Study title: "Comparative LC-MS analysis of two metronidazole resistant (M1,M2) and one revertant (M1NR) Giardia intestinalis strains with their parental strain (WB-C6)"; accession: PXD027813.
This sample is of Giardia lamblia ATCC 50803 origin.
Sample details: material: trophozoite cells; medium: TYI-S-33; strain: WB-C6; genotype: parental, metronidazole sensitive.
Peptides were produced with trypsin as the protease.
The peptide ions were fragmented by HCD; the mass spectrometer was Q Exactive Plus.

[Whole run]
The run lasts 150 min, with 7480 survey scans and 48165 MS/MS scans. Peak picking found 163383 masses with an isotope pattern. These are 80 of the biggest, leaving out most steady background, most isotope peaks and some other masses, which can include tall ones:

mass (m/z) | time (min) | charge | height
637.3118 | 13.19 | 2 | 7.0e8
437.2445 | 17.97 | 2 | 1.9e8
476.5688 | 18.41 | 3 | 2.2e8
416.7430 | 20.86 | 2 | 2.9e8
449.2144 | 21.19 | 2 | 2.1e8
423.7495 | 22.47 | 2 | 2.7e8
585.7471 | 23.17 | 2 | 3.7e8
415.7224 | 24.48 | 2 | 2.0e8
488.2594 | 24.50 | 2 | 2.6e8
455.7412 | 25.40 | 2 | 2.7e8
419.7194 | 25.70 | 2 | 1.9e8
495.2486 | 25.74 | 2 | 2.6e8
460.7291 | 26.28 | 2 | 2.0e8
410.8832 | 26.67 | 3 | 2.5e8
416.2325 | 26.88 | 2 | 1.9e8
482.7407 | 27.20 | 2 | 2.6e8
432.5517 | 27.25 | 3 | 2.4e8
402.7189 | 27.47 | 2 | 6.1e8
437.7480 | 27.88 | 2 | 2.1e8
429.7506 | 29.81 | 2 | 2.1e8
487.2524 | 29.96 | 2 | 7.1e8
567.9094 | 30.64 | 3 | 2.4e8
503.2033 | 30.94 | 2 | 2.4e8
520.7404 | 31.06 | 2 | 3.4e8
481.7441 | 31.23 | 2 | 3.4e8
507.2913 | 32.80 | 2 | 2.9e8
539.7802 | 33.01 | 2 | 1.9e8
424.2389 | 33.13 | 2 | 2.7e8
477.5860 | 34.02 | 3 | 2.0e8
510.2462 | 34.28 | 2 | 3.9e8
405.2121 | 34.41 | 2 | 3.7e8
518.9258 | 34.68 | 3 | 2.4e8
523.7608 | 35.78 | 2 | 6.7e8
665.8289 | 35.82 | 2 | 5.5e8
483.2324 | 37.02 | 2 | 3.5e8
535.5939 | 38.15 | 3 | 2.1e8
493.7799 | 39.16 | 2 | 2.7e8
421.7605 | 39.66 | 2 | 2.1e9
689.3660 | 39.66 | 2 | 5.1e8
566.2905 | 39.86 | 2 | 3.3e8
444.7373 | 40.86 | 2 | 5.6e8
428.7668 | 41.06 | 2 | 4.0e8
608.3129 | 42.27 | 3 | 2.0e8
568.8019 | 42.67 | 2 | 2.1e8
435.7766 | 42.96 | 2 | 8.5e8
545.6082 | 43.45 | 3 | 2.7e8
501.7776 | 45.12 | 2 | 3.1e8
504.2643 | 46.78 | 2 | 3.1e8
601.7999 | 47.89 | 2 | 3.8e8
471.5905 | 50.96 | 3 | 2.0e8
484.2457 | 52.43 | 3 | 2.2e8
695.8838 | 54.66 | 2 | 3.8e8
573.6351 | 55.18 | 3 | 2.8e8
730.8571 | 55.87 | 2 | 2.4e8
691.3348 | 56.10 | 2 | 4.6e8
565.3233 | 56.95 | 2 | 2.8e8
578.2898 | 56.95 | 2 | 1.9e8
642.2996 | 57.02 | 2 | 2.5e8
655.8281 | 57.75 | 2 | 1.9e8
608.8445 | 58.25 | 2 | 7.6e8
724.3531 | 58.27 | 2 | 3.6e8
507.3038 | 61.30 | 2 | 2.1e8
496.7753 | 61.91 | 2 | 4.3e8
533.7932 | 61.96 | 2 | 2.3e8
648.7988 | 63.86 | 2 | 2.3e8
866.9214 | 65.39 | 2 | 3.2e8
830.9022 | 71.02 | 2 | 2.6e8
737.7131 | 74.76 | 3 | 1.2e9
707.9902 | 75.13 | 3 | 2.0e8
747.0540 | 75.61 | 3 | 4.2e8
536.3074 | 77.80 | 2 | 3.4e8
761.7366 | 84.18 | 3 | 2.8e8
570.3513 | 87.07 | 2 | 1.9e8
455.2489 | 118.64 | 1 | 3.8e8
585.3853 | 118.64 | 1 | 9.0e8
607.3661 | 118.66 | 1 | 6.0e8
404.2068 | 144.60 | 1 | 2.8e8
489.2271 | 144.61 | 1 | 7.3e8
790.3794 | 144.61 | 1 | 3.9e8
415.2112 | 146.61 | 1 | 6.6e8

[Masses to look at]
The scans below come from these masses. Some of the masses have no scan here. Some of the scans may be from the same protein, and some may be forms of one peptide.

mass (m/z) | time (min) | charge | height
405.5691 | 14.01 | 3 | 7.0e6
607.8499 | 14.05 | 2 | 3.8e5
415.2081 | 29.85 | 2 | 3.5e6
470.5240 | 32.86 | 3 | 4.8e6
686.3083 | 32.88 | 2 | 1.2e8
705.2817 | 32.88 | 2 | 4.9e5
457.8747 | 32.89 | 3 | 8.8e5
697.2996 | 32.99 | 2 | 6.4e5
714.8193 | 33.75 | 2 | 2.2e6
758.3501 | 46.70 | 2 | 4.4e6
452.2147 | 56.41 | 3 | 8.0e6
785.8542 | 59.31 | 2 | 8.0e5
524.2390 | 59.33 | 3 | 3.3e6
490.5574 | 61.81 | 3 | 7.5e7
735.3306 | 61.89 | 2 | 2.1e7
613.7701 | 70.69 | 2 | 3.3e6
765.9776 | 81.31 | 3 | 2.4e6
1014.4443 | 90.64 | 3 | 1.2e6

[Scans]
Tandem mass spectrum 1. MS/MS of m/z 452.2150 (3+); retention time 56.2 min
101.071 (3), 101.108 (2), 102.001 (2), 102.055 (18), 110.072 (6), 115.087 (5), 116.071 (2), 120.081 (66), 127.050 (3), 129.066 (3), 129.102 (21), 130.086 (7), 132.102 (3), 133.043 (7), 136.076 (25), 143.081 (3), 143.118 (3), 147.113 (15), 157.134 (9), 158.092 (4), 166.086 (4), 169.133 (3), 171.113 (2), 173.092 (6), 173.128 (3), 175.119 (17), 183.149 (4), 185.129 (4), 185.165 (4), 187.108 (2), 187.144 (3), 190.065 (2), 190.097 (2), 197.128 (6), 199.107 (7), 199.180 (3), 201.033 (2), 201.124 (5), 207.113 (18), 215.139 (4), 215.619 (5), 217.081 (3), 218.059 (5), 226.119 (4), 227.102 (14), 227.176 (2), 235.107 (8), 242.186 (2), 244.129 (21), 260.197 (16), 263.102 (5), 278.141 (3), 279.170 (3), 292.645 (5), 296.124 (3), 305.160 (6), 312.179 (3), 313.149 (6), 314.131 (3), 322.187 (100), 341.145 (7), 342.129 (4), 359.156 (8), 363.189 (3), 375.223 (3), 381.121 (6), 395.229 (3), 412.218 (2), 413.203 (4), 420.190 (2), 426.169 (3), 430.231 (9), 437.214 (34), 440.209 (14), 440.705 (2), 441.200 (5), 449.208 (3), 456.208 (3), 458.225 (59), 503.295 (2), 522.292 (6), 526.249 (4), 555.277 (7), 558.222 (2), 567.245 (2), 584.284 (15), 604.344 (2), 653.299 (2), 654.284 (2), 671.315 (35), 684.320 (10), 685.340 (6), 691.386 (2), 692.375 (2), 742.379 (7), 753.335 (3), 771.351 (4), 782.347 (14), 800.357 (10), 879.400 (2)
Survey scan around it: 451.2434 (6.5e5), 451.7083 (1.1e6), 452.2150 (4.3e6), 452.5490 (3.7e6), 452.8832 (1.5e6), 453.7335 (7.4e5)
Sequence: KDDVPESFDFR (99%)
Source protein: Cathepsin B-like CP2 (CP2, P92132)
Fragment matches: y2 322.19, Imm-F 120.08, b4 458.23, y5 671.32, y3 437.21, b2 244.13, Imm-E 102.06, internal SF-CO 207.11, y1 175.12, y4 584.28, b2-NH3 227.10, y6-H2O 782.35, y6 800.36, b6 684.32, a4 430.23, b3 359.16, internal SF 235.11, b3-H2O 341.15, b5 555.28, y2-NH3 305.16, internal VP 197.13, b4-NH3 441.20, y4++ 292.65, internal FD 263.10, y1-NH3 158.09, internal VPES 413.20, b3-NH3 342.13, b7 771.35, b2-H2O 226.12, b7-H2O 753.34, b5++ 278.14, y7++ 449.21, internal VP-CO 169.13, internal ES 217.08, a1 101.11, y5-NH3 654.28, y5-H2O 653.30, y7-H2O 879.40, y3-NH3 420.19

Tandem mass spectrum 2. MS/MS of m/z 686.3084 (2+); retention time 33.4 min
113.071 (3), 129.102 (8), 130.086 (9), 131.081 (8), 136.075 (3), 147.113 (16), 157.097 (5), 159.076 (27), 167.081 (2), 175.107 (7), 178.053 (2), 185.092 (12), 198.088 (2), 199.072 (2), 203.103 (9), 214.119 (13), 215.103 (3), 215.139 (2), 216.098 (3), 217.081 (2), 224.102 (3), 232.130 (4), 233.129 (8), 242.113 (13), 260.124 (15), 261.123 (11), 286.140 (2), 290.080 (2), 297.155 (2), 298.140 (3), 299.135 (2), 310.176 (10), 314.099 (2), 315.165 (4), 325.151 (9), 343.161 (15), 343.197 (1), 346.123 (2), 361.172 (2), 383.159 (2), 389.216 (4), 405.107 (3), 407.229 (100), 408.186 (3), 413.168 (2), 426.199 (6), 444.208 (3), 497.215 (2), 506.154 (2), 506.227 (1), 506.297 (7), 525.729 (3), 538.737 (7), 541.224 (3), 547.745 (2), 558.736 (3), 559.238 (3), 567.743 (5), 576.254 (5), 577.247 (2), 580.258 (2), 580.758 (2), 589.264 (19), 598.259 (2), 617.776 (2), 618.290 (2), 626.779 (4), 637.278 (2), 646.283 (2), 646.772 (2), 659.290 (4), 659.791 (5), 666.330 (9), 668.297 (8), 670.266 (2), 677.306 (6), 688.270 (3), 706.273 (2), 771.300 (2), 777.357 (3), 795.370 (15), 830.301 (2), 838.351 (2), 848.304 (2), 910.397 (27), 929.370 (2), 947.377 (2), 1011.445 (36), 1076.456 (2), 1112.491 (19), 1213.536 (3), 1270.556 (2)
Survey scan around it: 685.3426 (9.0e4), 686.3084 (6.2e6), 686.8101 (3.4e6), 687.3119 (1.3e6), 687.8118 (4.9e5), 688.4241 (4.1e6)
Sequence: TGTTTDEC(cam)VPYK (99%)
Source protein: Cathepsin B-like CP2 (CP2, P92132)
Fragment matches: y3 407.23, y8 1011.45, b2 159.08, y7 910.40, y9 1112.49, y1 147.11, y6 795.37, b4-H2O 343.16, b3 260.12, b3-H2O 242.11, internal TT-H2O 185.09, internal PY 261.12, y2 310.18, y1-NH3 130.09, internal TT 203.10, y5 666.33, y1-H2O 129.10, internal PY-CO 233.13, a2 131.08, internal TT-CO 175.11, y4 506.30, p-H2O++ 677.31, y11-H2O++ 626.78, y3-H2O 389.22, a3 232.13, y10 1213.54, b6-H2O 559.24, b5-H2O 444.21, Imm-Y 136.08, internal DEC(cam) 405.11, y6-H2O 777.36, b6 577.25, b9-H2O 947.38, b4 361.17, internal TDEC(cam) 506.15, internal TD 217.08, b8-H2O 848.30, y11 1270.56, y9-H2O++ 547.75, internal TDE 346.12, internal EC(cam) 290.08, internal TD-H2O 199.07, y8++ 506.23

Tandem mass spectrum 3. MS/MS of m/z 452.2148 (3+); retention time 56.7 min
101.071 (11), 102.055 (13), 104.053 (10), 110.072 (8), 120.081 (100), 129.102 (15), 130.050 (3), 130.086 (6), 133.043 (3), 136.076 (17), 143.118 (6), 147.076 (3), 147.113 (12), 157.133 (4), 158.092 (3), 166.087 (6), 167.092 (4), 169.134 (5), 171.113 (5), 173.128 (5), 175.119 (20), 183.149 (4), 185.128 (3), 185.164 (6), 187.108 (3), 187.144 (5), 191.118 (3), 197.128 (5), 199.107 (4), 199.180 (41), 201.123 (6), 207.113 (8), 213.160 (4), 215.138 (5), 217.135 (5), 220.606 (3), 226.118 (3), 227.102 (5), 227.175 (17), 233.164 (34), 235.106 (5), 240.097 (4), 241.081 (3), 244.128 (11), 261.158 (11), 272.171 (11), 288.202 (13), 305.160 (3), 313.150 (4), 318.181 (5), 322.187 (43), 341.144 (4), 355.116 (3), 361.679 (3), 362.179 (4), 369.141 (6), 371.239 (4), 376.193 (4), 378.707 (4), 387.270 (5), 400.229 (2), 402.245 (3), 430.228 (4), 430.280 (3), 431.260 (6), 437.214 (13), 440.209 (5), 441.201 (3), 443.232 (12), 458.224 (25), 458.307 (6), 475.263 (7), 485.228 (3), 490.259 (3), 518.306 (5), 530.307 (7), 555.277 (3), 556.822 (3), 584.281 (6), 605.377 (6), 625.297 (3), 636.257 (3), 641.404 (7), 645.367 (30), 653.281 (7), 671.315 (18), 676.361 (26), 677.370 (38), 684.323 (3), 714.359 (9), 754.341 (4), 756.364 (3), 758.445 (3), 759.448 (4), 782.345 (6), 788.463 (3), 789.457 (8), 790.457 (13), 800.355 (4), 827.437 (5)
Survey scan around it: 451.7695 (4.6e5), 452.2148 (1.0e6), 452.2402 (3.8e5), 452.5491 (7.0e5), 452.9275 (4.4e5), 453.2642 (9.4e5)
The same precursor as scan 1. Shared peaks include that scan's b5, b6, y1, y2, y3, y4, y5 and y6.
Sequence: KDDVPESFDFR (99%)
Source protein: Cathepsin B-like CP2 (CP2, P92132)
Fragment matches: Imm-F 120.08, y2 322.19, b4 458.22, y1 175.12, y5 671.32, y3 437.21, Imm-E 102.06, b2 244.13, y6-H2O 782.35, y4 584.28, b4-H2O 440.21, b2-NH3 227.10, y6 800.36, a4 430.23, b3-H2O 341.14, y1-NH3 158.09, b2-H2O 226.12, y2-NH3 305.16, b6 684.32, b4-NH3 441.20, b5 555.28

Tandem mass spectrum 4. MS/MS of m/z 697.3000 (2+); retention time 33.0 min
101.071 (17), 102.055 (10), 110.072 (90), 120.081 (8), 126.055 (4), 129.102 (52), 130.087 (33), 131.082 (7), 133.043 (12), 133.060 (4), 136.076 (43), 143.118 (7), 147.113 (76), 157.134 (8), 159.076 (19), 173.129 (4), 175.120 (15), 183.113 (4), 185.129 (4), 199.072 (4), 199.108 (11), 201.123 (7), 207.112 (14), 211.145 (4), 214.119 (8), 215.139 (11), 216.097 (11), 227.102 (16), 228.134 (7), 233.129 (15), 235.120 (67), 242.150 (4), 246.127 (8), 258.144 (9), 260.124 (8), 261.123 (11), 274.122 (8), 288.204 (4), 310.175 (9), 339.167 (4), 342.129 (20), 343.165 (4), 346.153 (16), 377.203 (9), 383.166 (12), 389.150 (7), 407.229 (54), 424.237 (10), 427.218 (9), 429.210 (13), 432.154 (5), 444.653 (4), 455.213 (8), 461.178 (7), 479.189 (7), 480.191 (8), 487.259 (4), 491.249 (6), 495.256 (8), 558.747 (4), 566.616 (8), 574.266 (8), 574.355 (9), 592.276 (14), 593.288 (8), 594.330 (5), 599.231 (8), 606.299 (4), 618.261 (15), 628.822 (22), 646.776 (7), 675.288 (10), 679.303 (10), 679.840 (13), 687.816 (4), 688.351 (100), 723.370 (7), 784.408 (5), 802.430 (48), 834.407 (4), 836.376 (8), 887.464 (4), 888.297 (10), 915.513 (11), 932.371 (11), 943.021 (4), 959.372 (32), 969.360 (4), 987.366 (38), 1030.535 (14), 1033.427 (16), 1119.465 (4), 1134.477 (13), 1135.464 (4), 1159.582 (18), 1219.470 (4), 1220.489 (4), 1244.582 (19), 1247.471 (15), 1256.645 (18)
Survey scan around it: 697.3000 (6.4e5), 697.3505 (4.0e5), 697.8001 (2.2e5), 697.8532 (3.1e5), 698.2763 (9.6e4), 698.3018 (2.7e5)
Relative to scan 2, this peptide measures about 21.98 Da heavier. Shared peaks include scan 2's b2, b3, y1, y2 and y3. Shifted by that mass: scan 2's b6 to 599.23, y7 to 932.37, y8 to 1033.43, y9 to 1134.48.
Sequence: TGTTTDEC(cam)VPYK with a sodium ion in place of a proton (+21.982 Da); the site is not settled (90%)
Source protein: Cathepsin B-like CP2 (CP2, P92132)
Fragment matches: y1 147.11, y3 407.23, y1-H2O 129.10, Imm-Y 136.08, b9 987.37, y1-NH3 130.09, a9 959.37, b2 159.08, y8 1033.43, y10++ 618.26, b11 1247.47, y9 1134.48, Imm-C(cam) 133.04, y7 932.37, b8 888.30, Imm-E 102.06, y2 310.18, b6 599.23, b3 260.12, y11++ 646.78, internal EC(cam)V 389.15, a2 131.08, b4-H2O 343.17, b9-H2O 969.36

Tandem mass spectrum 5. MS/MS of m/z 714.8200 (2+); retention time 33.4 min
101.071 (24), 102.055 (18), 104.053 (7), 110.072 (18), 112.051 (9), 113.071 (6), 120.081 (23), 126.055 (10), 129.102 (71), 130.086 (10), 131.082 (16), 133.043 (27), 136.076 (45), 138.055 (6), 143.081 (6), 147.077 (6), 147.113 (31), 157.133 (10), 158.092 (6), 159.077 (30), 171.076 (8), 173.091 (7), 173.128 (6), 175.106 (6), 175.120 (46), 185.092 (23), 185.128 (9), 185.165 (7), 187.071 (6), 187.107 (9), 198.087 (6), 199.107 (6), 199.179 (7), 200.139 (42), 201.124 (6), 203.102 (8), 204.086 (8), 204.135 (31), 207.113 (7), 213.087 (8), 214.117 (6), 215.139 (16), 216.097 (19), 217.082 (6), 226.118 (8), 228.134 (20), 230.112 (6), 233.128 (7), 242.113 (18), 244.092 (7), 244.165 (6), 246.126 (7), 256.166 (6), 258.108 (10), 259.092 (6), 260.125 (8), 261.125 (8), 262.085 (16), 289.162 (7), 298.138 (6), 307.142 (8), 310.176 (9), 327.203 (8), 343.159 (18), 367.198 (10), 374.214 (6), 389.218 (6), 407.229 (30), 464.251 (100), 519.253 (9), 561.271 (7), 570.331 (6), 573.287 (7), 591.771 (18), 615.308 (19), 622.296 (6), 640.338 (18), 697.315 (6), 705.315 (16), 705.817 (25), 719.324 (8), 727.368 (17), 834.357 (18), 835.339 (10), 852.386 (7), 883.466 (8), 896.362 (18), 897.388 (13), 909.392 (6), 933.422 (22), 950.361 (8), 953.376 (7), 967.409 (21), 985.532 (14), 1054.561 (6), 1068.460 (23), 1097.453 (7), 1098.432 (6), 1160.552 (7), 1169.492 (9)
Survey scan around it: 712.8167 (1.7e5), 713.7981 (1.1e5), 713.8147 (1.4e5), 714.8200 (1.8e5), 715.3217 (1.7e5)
Compared with scan 2, this peptide measures about 57.02 Da heavier. The peaks in common include that scan's b2, b3, y1, y2 and y3. Moved by the same mass: that scan's y6 to 852.39, y7 to 967.41, y8 to 1068.46, y9 to 1169.49.
Sequence: TGTTTDE(cam)C(cam)VPYK (60%) or TGTTTD(cam)EC(cam)VPYK (10%)
Source protein: Cathepsin B-like CP2 (CP2, P92132), if the peptide is right
Fragment matches for the leading candidate: y1-H2O 129.10, Imm-Y 136.08, y1 147.11, y3 407.23, b2 159.08, Imm-C(cam) 133.04, p-H2O++ 705.82, y8 1068.46, y7 967.41, b3-H2O 242.11, b4-H2O 343.16, a2 131.08, y1-NH3 130.09, y9 1169.49, y2 310.18, b3 260.13, y6 852.39, y3-H2O 389.22

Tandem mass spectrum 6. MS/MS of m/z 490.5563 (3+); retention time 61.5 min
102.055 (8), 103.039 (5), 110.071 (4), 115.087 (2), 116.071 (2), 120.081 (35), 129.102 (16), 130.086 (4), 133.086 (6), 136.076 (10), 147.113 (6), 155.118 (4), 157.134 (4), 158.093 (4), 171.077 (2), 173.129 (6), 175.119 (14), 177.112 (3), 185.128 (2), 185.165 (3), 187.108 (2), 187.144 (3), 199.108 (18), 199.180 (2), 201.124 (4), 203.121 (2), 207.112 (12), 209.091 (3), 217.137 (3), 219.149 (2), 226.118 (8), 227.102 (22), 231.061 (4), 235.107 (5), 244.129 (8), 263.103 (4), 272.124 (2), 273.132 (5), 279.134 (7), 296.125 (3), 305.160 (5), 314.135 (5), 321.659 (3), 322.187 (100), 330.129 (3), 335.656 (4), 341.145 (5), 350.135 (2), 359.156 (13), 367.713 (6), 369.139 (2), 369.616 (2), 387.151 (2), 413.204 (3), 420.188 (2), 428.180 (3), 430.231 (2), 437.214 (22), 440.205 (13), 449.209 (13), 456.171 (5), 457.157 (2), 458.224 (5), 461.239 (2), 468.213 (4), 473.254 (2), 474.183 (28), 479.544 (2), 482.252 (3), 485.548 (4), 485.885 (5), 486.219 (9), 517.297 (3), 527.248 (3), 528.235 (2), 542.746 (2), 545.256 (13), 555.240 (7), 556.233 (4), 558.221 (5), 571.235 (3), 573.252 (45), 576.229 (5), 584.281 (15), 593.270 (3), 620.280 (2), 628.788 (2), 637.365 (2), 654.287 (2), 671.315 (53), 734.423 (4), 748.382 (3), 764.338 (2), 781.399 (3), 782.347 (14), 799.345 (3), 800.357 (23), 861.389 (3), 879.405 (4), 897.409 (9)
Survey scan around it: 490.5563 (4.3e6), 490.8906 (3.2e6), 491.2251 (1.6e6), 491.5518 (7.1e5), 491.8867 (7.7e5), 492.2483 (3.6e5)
Compared with scan 1, this peptide measures about 115.02 Da heavier. Shared peaks include scan 1's y1, y2, y3, y4, y5, y6 and y7++. Moved by the same mass, divided by the ion's charge: scan 1's b2 to 359.16 (b3 here), b3 to 474.18 (b4 here), b4 to 573.25 (b5 here), b5++ to 335.66 (b6++ here), b6 to 799.35 (b7 here).
Sequence: DKDDVPESFDFR (99%)
Source protein: Cathepsin B-like CP2 (CP2, P92132)
Fragment matches: y2 322.19, y5 671.32, b5 573.25, Imm-F 120.08, b4 474.18, y6 800.36, b2-NH3 227.10, y3 437.21, y4 584.28, y6-H2O 782.35, y1 175.12, b3 359.16, y7++ 449.21, y7-H2O++ 440.21, a5 545.26, internal SF-CO 207.11, y7 897.41, b2-H2O 226.12, Imm-E 102.06, b2 244.13, b5-H2O 555.24, y2-NH3 305.16, internal SF 235.11, internal KDDV 458.22, internal PES 314.14, b4-H2O 456.17, b3-H2O 341.15, internal PESFD 576.23, b6++ 335.66, y1-NH3 158.09, y7-H2O 879.41, internal DD 231.06, internal FD 263.10, b7 799.35, internal DDV 330.13, internal PES-H2O 296.13, internal VPES 413.20, y5-NH3 654.29, b3-H2O++ 171.08, internal SFD 350.14, y3-NH3 420.19, b4-NH3 457.16

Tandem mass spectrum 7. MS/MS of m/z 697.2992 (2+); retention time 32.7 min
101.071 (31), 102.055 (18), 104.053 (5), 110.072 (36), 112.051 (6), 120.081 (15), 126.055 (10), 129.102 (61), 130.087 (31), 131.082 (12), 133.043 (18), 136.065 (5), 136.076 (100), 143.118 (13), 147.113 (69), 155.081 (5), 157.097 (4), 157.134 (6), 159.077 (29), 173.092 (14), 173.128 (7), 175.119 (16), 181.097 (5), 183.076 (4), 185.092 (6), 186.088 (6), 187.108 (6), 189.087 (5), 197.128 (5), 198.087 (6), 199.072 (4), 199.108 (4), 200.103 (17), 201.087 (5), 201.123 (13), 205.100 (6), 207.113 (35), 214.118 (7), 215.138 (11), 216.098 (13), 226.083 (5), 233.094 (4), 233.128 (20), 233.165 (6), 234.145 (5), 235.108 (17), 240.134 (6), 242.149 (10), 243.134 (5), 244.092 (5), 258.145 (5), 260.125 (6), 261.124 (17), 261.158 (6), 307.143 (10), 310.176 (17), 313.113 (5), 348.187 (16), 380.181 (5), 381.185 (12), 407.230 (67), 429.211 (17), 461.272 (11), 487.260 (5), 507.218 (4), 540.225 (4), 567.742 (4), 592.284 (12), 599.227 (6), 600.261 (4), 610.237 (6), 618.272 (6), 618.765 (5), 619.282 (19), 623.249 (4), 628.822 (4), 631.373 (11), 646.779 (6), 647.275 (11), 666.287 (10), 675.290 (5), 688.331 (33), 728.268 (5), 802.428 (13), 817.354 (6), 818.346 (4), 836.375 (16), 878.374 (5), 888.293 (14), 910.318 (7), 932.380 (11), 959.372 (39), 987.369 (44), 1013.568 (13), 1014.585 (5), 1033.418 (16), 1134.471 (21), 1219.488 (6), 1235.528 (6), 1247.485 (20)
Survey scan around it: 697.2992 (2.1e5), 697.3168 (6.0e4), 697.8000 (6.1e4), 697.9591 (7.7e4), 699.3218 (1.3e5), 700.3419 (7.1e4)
The same precursor as scan 4 and at about the same time. The peaks in common include that scan's y1, y2, y3, y7, y8, y9, y10++ and y11++.
Sequence: TGTTTDEC(cam)VPYK plus a sodium ion in place of a proton (+21.982 Da), site not determined (90%)
Source protein: Cathepsin B-like CP2 (CP2, P92132)
Fragment matches: Imm-Y 136.08, y1 147.11, y3 407.23, y1-H2O 129.10, b9 987.37, a9 959.37, y1-NH3 130.09, b2 159.08, y9 1134.47, b11 1247.49, Imm-C(cam) 133.04, Imm-E 102.06, y2 310.18, y8 1033.42, b8 888.29, a2 131.08, y7 932.38, y11++ 646.78, a11 1219.49, y10 1235.53, y10++ 618.27, b6 599.23, b3 260.13, b7 728.27, y9++ 567.74

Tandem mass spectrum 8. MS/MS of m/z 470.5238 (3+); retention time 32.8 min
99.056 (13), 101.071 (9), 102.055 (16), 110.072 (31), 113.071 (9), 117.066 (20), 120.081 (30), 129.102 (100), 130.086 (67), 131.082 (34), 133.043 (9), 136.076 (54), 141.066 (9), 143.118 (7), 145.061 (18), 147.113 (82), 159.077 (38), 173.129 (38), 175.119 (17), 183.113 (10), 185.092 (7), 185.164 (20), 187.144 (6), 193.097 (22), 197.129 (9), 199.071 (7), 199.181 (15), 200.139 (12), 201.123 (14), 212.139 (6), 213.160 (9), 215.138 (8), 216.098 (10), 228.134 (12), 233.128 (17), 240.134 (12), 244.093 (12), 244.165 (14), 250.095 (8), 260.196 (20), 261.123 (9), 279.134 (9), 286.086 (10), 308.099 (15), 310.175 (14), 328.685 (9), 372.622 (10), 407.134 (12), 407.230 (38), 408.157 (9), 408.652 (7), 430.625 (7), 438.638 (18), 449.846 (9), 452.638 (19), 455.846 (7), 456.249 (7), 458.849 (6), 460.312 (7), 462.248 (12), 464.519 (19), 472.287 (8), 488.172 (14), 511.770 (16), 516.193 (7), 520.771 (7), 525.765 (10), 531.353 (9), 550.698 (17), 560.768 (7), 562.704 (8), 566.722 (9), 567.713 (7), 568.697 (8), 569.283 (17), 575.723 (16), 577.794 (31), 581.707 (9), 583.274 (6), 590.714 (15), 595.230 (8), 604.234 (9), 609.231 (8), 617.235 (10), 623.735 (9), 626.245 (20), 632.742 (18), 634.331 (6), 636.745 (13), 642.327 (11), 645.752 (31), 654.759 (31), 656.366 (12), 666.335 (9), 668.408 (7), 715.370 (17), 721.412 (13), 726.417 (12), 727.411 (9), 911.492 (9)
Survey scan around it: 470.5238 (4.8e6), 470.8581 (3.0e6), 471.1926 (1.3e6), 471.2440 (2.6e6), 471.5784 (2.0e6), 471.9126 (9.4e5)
Compared with scan 2, this peptide measures about 37.95 Da heavier. Shared peaks include scan 2's b2, y1, y2, y3 and y5.
Sequence: TGTTTDEC(cam)VPYK, carrying a calcium ion in place of two protons (+37.947 Da) at an undetermined site (90%)
Source protein: Cathepsin B-like CP2 (CP2, P92132)
Fragment matches: y1-H2O 129.10, y1 147.11, y1-NH3 130.09, Imm-Y 136.08, y3 407.23, b2 159.08, a2 131.08, y11++ 654.76, y11-H2O++ 645.75, y10++ 626.25, p-H2O+++ 464.52, y9++ 575.72, y2 310.18, Imm-C(cam) 133.04, b2-H2O 141.07, y9-H2O++ 566.72, y5 666.34, y6-H2O++ 408.16, y6-NH3++ 408.65, y8-H2O++ 516.19

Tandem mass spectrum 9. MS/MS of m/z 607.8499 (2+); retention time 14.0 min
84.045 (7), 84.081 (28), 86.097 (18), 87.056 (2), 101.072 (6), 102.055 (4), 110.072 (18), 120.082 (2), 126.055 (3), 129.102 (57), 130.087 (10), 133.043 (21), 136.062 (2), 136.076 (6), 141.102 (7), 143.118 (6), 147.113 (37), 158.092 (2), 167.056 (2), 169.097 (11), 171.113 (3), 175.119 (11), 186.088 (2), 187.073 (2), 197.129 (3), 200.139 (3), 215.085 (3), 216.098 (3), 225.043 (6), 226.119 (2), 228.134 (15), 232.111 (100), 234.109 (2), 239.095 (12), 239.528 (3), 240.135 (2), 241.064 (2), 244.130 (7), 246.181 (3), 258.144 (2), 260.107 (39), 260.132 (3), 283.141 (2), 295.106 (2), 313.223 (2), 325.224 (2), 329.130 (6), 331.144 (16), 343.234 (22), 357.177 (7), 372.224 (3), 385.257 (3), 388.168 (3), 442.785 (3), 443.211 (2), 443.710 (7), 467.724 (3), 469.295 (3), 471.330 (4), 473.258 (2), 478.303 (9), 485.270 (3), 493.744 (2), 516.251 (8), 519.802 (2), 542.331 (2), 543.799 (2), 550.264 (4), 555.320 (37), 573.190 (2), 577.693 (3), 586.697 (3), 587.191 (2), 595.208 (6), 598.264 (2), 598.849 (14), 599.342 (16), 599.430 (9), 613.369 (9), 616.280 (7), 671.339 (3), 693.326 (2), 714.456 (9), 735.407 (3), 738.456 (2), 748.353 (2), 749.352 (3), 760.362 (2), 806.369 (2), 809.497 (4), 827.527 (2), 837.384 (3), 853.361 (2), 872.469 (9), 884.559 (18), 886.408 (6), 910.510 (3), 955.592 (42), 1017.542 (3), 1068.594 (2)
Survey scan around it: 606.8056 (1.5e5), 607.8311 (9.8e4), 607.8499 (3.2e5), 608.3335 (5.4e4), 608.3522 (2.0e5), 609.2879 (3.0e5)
Sequence: C(cam)VAGLDKKPVK (99%)
Source protein: Cathepsin B-like CP2 (CP2, P92132)
Fragment matches: a2 232.11, y1-H2O 129.10, y9 955.59, b2 260.11, y1 147.11, Imm-K-NH3 84.08, y3 343.23, a1 133.04, Imm-L/I 86.10, y8 884.56, b3 331.14, p-NH3++ 599.34, internal VAG 228.13, p-H2O++ 598.85, y1-NH3 130.09, b8 872.47, y6 714.46, y9++ 478.30, y5 599.43, b6 616.28, internal AGLD 357.18, internal DK 244.13, internal VA-CO 143.12, y4 471.33, internal PV 197.13, b9++ 485.27, internal VA 171.11, y9-H2O++ 469.30, b4 388.17, y2 246.18, internal DKK 372.22, y8++ 442.79, y7 827.53, y3-H2O 325.22, b6-H2O 598.26, b10 1068.59

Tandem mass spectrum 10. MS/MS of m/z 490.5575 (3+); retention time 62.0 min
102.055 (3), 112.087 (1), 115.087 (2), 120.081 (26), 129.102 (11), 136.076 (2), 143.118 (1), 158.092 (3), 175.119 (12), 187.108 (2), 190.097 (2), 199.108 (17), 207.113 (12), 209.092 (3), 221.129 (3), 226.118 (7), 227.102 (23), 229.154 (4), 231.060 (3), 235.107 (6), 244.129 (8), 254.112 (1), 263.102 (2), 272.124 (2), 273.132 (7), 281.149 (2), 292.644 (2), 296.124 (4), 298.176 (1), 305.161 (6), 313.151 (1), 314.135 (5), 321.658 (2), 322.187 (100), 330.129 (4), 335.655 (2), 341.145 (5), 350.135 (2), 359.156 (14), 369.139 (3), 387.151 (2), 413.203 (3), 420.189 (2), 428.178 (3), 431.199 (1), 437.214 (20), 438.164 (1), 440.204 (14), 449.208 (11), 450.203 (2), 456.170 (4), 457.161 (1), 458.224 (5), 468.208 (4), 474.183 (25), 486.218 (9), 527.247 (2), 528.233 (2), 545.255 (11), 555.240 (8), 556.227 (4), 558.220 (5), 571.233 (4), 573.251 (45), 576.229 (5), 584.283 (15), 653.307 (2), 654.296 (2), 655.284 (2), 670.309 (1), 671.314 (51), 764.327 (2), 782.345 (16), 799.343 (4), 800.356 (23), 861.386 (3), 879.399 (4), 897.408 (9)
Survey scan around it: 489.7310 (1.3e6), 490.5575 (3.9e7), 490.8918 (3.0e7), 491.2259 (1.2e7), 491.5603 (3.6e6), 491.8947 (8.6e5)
The same precursor as scan 6. The peaks in common include that scan's y1, y2, y3, y4, y5, y6, y7 and y7++.
Sequence: DKDDVPESFDFR (99%)
Source protein: Cathepsin B-like CP2 (CP2, P92132)
Fragment matches: y2 322.19, y5 671.31, b5 573.25, Imm-F 120.08, b4 474.18, y6 800.36, b2-NH3 227.10, y3 437.21, y6-H2O 782.35, y4 584.28, b3 359.16, y7-H2O++ 440.20, internal SF-CO 207.11, y1 175.12, y7++ 449.21, a5 545.26, y7 897.41, b2 244.13, b5-H2O 555.24, b2-H2O 226.12, y2-NH3 305.16, internal SF 235.11, internal KDDV 458.22, internal PESFD 576.23, b3-H2O 341.15, internal PES 314.14, b4-H2O 456.17, internal PES-H2O 296.12, internal DDV 330.13, b7 799.34, b5-NH3 556.23, y7-H2O 879.40, Imm-E 102.06, y1-NH3 158.09, internal DD 231.06, internal VPES 413.20, y4++ 292.64, internal FD 263.10, y3-NH3 420.19, y5-H2O 653.31, internal SFD 350.14, b6++ 335.66, b6 670.31, Imm-R-NH3 112.09, b4-NH3 457.16

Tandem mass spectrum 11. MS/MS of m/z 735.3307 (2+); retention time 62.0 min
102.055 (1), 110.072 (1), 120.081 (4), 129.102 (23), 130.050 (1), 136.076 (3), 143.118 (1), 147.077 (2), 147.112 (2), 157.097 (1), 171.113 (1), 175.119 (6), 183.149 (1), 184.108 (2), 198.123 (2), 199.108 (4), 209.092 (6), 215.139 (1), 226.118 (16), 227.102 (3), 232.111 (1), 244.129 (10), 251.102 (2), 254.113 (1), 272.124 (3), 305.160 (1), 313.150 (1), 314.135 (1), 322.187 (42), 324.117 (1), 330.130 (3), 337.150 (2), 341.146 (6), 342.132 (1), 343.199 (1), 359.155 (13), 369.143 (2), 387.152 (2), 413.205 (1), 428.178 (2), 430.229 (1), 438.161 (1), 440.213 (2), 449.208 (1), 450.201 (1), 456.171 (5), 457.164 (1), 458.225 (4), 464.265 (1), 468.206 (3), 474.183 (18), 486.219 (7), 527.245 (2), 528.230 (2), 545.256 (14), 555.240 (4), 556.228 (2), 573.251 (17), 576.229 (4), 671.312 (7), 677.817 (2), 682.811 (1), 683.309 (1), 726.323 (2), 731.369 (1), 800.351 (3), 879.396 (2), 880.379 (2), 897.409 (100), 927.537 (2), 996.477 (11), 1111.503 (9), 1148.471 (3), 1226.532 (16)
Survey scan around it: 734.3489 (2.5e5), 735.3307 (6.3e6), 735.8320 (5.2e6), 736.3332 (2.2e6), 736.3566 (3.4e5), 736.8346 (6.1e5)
Same neutral mass as scan 6, at another charge. The peaks in common include scan 6's b4, b5, y1, y2, y5, y6, y7 and y7++.
Sequence: DKDDVPESFDFR (99%)
Source protein: Cathepsin B-like CP2 (CP2, P92132)
Fragment matches: y7 897.41, y2 322.19, b4 474.18, b5 573.25, b2-H2O 226.12, y10 1226.53, a5 545.26, b3 359.16, y8 996.48, b2 244.13, y9 1111.50, y5 671.31, y1 175.12, b3-H2O 341.15, b4-H2O 456.17, internal KDDV 458.23, internal PESFD 576.23, Imm-F 120.08, b5-H2O 555.24, b2-NH3 227.10, y6 800.35, internal DDV 330.13, b10 1148.47, b5-NH3 556.23, y7-NH3 880.38, p-H2O++ 726.32, y7-H2O 879.40, y11++ 677.82, internal VPES 413.21, Imm-E 102.06, y2-NH3 305.16, y7++ 449.21, b3-NH3 342.13, internal PES 314.14

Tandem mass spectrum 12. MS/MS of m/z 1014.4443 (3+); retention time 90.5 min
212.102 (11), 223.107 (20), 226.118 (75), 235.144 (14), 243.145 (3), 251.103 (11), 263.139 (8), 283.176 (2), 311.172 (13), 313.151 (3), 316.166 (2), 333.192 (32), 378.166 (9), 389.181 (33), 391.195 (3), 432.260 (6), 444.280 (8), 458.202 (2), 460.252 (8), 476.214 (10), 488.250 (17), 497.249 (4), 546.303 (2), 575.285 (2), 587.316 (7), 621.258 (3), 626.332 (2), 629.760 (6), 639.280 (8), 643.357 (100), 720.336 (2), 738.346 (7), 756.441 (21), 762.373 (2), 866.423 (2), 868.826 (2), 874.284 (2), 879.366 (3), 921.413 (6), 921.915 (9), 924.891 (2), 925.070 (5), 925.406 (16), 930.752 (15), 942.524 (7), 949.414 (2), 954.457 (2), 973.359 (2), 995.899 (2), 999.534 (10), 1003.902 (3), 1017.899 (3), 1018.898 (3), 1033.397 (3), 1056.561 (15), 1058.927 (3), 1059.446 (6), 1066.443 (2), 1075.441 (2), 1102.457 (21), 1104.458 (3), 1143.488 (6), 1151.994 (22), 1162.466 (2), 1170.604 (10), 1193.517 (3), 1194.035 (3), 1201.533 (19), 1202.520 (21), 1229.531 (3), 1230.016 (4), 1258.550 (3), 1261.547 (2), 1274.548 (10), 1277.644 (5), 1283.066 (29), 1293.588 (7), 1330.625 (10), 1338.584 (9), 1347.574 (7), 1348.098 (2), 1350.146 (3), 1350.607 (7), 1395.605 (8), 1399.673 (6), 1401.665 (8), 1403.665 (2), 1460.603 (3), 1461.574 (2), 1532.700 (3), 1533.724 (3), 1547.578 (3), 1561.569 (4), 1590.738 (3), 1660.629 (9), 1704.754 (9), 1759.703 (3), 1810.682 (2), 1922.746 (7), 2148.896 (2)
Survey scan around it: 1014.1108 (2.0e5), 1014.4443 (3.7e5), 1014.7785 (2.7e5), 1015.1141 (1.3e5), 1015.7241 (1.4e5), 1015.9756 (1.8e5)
Sequence: YSPQYVVSC(cam)DHGDMAC(cam)NGGWLPNVWK via the M+1 peak (99%)
Source protein: Cathepsin B-like CP2 (CP2, P92132)
Fragment matches: y5 643.36, internal PQ 226.12, internal PQY 389.18, y2 333.19, y22++ 1283.07, y20++ 1151.99, y6 756.44, y19++ 1102.46, a2 223.11, y21++ 1201.53, internal PQYV 488.25, y9 1056.56, internal YV-CO 235.14, internal PNV 311.17, b2 251.10, internal PN 212.10, y10 1170.60, b4 476.21, y22-NH3++ 1274.55, y11 1330.63, y8 999.53, y23-NH3++ 1338.58, y15 1704.75, y16++ isotope 921.92, b5 639.28, y24++ 1395.61, internal YV 263.14, y12 1401.67, b6 738.35, y7 942.52, internal PQYVV 587.32, y16++ 921.41, y3 432.26, y20-NH3++ 1143.49, internal PNVW 497.25, b5-H2O 621.26, y13 1532.70, internal SPQ 313.15, internal QYV 391.20, b4-H2O 458.20, y4 546.30, y5-NH3 626.33, b6-H2O 720.34, y2-NH3 316.17

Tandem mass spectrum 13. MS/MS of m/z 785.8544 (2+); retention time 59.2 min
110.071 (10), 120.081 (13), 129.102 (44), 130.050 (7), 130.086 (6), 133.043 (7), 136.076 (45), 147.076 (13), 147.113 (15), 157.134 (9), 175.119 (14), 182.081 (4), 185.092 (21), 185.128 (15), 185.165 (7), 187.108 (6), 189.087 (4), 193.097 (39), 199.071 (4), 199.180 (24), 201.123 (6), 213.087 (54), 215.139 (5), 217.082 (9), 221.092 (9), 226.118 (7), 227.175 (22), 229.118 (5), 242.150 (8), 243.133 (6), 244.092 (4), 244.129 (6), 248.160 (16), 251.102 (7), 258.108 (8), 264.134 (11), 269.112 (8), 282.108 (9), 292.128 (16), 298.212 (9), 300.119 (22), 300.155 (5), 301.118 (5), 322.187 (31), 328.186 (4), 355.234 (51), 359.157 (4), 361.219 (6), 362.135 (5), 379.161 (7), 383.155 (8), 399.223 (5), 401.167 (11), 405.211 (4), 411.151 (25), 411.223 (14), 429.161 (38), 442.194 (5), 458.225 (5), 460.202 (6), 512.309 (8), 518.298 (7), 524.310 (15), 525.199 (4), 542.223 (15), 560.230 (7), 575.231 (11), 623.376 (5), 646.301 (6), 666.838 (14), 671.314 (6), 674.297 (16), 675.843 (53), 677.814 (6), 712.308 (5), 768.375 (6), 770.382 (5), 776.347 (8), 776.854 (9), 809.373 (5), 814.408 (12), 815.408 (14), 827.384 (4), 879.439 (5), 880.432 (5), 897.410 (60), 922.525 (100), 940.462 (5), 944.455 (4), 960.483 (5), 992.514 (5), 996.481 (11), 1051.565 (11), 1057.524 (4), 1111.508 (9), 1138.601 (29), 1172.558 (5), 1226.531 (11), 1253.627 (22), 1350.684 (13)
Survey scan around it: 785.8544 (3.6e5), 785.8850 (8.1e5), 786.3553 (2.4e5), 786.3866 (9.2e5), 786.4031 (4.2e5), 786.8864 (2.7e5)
Relative to scan 10, this peptide measures about 101.04 Da heavier. The peaks in common include scan 10's y1, y2, y5 and y7. Moved by the same mass: that scan's b3 to 460.20 (b4 here), b4 to 575.23 (b5 here), b5 to 674.30 (b6 here).
Sequence: TDKDDVPESFDFR (99%)
Source protein: Cathepsin B-like CP2 (CP2, P92132)
Fragment matches: y7 897.41, y2 322.19, b6 674.30, y1 175.12, Imm-F 120.08, y10 1226.53, b5 575.23, y8 996.48, b2 217.08, p-H2O++ 776.85, y9 1111.51, b4 460.20, a6 646.30, y11++ 677.81, y5 671.31, b4-H2O 442.19, b2-H2O 199.07, a2 189.09

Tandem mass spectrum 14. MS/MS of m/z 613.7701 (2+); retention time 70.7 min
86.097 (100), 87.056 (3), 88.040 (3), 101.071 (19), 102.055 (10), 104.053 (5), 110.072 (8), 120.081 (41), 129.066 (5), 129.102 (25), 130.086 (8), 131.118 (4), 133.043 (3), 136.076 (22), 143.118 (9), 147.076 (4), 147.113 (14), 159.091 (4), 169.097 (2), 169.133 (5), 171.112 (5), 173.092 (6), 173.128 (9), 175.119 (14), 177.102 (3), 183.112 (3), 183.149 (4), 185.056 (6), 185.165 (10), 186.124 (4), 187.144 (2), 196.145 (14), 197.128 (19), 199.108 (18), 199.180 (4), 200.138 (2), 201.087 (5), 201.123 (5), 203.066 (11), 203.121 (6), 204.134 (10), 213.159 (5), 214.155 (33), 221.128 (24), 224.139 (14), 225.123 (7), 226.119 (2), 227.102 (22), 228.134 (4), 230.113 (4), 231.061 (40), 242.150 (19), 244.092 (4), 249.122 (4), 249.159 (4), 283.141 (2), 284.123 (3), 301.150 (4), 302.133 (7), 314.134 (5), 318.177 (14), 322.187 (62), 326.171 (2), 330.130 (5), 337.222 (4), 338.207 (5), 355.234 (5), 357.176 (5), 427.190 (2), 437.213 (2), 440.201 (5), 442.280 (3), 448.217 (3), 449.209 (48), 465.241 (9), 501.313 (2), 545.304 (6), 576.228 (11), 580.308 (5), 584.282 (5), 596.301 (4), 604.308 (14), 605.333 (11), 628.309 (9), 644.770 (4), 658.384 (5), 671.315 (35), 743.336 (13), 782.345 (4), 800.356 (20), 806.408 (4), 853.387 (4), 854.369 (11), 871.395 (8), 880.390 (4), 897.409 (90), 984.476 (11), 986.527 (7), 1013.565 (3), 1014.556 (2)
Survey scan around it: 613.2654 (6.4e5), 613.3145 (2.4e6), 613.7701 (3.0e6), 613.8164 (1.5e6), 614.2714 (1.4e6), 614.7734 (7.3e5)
Against scan 3, this peptide measures about 128.10 Da lighter. Recurring here: scan 3's y1, y2, y3, y4, y5 and y6. Shifted by that mass: scan 3's b4 to 330.13 (b3 here).
Sequence: DDVPESFDFR (99%)
Source protein: Cathepsin B-like CP2 (CP2, P92132)
Fragment matches: y7 897.41, y2 322.19, y7++ 449.21, Imm-F 120.08, b2 231.06, y5 671.32, y6 800.36, y1 175.12, a2 203.07, internal PESFD 576.23, Imm-E 102.06, a3 302.13, b3 330.13, internal PES 314.13, y4 584.28, y7-H2O++ 440.20, y6-H2O 782.35, y7-NH3 880.39, a1 88.04, y3 437.21, internal VPE 326.17

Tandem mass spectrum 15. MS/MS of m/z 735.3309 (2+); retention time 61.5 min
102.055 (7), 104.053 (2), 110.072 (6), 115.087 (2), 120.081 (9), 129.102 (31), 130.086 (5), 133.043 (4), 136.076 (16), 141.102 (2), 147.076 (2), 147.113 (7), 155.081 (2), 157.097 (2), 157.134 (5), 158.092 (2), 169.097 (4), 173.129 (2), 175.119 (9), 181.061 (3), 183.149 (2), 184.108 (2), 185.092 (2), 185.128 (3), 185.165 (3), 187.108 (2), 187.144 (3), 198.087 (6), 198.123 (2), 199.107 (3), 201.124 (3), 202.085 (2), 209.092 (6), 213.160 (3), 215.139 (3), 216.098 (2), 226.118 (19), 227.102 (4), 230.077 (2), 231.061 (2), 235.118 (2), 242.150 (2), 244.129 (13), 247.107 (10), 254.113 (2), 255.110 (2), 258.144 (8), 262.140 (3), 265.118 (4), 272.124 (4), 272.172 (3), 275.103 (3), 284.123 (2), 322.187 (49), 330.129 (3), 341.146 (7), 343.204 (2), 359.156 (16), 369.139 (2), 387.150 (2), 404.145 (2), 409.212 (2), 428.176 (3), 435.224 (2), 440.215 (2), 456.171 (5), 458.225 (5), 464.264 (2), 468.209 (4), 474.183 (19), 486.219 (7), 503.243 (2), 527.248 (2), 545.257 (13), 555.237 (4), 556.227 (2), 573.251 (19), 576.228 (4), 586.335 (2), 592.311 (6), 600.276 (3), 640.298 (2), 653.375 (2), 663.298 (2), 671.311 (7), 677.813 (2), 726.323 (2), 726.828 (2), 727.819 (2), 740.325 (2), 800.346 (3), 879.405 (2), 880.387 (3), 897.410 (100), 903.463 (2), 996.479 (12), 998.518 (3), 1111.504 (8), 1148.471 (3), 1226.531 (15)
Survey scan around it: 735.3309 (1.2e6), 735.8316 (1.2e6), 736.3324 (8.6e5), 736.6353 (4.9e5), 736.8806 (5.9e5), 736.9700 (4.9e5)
The same neutral mass as scan 6, in a different charge state and at about the same time. The peaks in common include that scan's b2, b3, b4, b5, y1, y2, y5 and y7.
Sequence: DKDDVPESFDFR (99%)
Source protein: Cathepsin B-like CP2 (CP2, P92132)
Fragment matches: y7 897.41, y2 322.19, b4 474.18, b2-H2O 226.12, b5 573.25, b3 359.16, y10 1226.53, b2 244.13, a5 545.26, y8 996.48, Imm-F 120.08, y1 175.12, y9 1111.50, Imm-E 102.06, y5 671.31, b3-H2O 341.15, b4-H2O 456.17, internal KDDV 458.23, b2-NH3 227.10, internal PESFD 576.23, b5-H2O 555.24, internal DDV 330.13, b10 1148.47, y7-NH3 880.39, p-H2O++ isotope 726.83, y7-H2O 879.41, b5-NH3 556.23, y11++ 677.81, p-H2O++ 726.32, internal DD 231.06, y1-NH3 158.09

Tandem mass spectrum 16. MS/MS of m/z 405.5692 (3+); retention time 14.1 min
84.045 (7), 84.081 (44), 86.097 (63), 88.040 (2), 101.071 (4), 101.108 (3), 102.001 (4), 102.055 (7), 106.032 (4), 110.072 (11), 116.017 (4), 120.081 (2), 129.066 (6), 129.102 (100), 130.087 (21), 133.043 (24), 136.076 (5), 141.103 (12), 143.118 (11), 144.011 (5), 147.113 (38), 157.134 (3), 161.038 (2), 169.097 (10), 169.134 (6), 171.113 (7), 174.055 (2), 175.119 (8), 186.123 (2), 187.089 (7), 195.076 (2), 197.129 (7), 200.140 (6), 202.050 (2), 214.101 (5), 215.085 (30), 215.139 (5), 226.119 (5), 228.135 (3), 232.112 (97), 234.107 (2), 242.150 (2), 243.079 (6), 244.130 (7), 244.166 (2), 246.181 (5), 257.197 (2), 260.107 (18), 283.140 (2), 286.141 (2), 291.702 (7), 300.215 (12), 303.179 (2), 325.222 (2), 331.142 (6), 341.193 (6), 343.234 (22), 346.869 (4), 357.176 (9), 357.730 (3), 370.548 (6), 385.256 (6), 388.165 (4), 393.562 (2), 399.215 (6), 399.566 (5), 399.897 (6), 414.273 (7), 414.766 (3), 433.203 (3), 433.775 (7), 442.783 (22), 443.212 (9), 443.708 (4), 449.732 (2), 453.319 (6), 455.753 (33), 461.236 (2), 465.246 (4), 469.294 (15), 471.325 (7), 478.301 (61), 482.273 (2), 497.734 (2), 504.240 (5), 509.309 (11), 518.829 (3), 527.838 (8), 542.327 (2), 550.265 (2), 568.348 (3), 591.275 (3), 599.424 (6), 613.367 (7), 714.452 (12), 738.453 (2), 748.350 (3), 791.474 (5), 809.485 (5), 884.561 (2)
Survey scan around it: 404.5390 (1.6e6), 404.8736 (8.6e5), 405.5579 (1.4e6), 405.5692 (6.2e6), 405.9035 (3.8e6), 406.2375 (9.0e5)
Same neutral mass as scan 9, at another charge and at about the same time. Recurring here: that scan's y2, y3, y4, y5, y6, y8, y8++ and y9++.
Sequence: C(cam)VAGLDKKPVK (99%)
Source protein: Cathepsin B-like CP2 (CP2, P92132)
Fragment matches: y1-H2O 129.10, a2 232.11, Imm-L/I 86.10, y9++ 478.30, Imm-K-NH3 84.08, y1 147.11, a1 133.04, y8++ 442.78, y3 343.23, y1-NH3 130.09, b2 260.11, y9-H2O++ 469.29, y6 714.45, y5++ 300.22, internal VA-CO 143.12, internal AGLD 357.18, y10++ 527.84, y7++ 414.27, internal VA 171.11, y5-NH3++ 291.70, internal PV 197.13, y4 471.33, internal DK 244.13, y8-H2O++ 433.78, b3 331.14, internal PV-CO 169.13, y4-H2O 453.32, p-NH3+++ 399.90, internal AG 129.07, y5 599.42, p-H2O+++ 399.57, y2 246.18, b4 388.17, internal AG-CO 101.07, y10-H2O++ 518.83, internal VAG 228.14, Imm-K 101.11, y6++ 357.73, internal AGL 242.15, Imm-D 88.04, internal KK 257.20, y8 884.56, internal GLD 286.14, y3-H2O 325.22

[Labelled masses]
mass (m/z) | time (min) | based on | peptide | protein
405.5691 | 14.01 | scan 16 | C(cam)VAGLDKKPVK | CP2
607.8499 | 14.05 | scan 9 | C(cam)VAGLDKKPVK | CP2
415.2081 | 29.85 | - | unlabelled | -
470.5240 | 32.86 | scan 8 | TGTTTDEC(cam)VPYK and a calcium ion in place of two protons (+37.947 Da), position not fixed by the fragments | CP2
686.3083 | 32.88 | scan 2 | TGTTTDEC(cam)VPYK | CP2
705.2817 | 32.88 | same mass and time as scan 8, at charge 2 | TGTTTDEC(cam)VPYK, carrying a calcium ion in place of two protons (+37.947 Da) at an undetermined site | CP2
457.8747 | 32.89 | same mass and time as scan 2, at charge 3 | TGTTTDEC(cam)VPYK | CP2
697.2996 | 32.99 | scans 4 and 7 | TGTTTDEC(cam)VPYK and a sodium ion in place of a proton (+21.982 Da), position not fixed by the fragments | CP2
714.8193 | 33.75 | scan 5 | TGTTTDE(cam)C(cam)VPYK (uncertain) | CP2, if the peptide is right
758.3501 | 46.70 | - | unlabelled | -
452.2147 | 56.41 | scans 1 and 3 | KDDVPESFDFR | CP2
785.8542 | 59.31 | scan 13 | TDKDDVPESFDFR | CP2
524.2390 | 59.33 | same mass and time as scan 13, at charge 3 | TDKDDVPESFDFR | CP2
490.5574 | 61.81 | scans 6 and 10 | DKDDVPESFDFR | CP2
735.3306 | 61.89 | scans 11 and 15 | DKDDVPESFDFR | CP2
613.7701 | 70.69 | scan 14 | DDVPESFDFR | CP2
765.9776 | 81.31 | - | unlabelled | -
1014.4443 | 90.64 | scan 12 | YSPQYVVSC(cam)DHGDMAC(cam)NGGWLPNVWK via the M+1 peak | CP2

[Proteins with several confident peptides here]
- Scans 1, 2, 3, 4, 6, 7, 8, 9, 10, 11, 12, 13, 14, 15 and 16: 7 peptides of Cathepsin B-like CP2 (CP2, P92132). These scans cover residues 70-82, 115-151 and 156-167 of its 300 residues. Scan 5 may belong here too.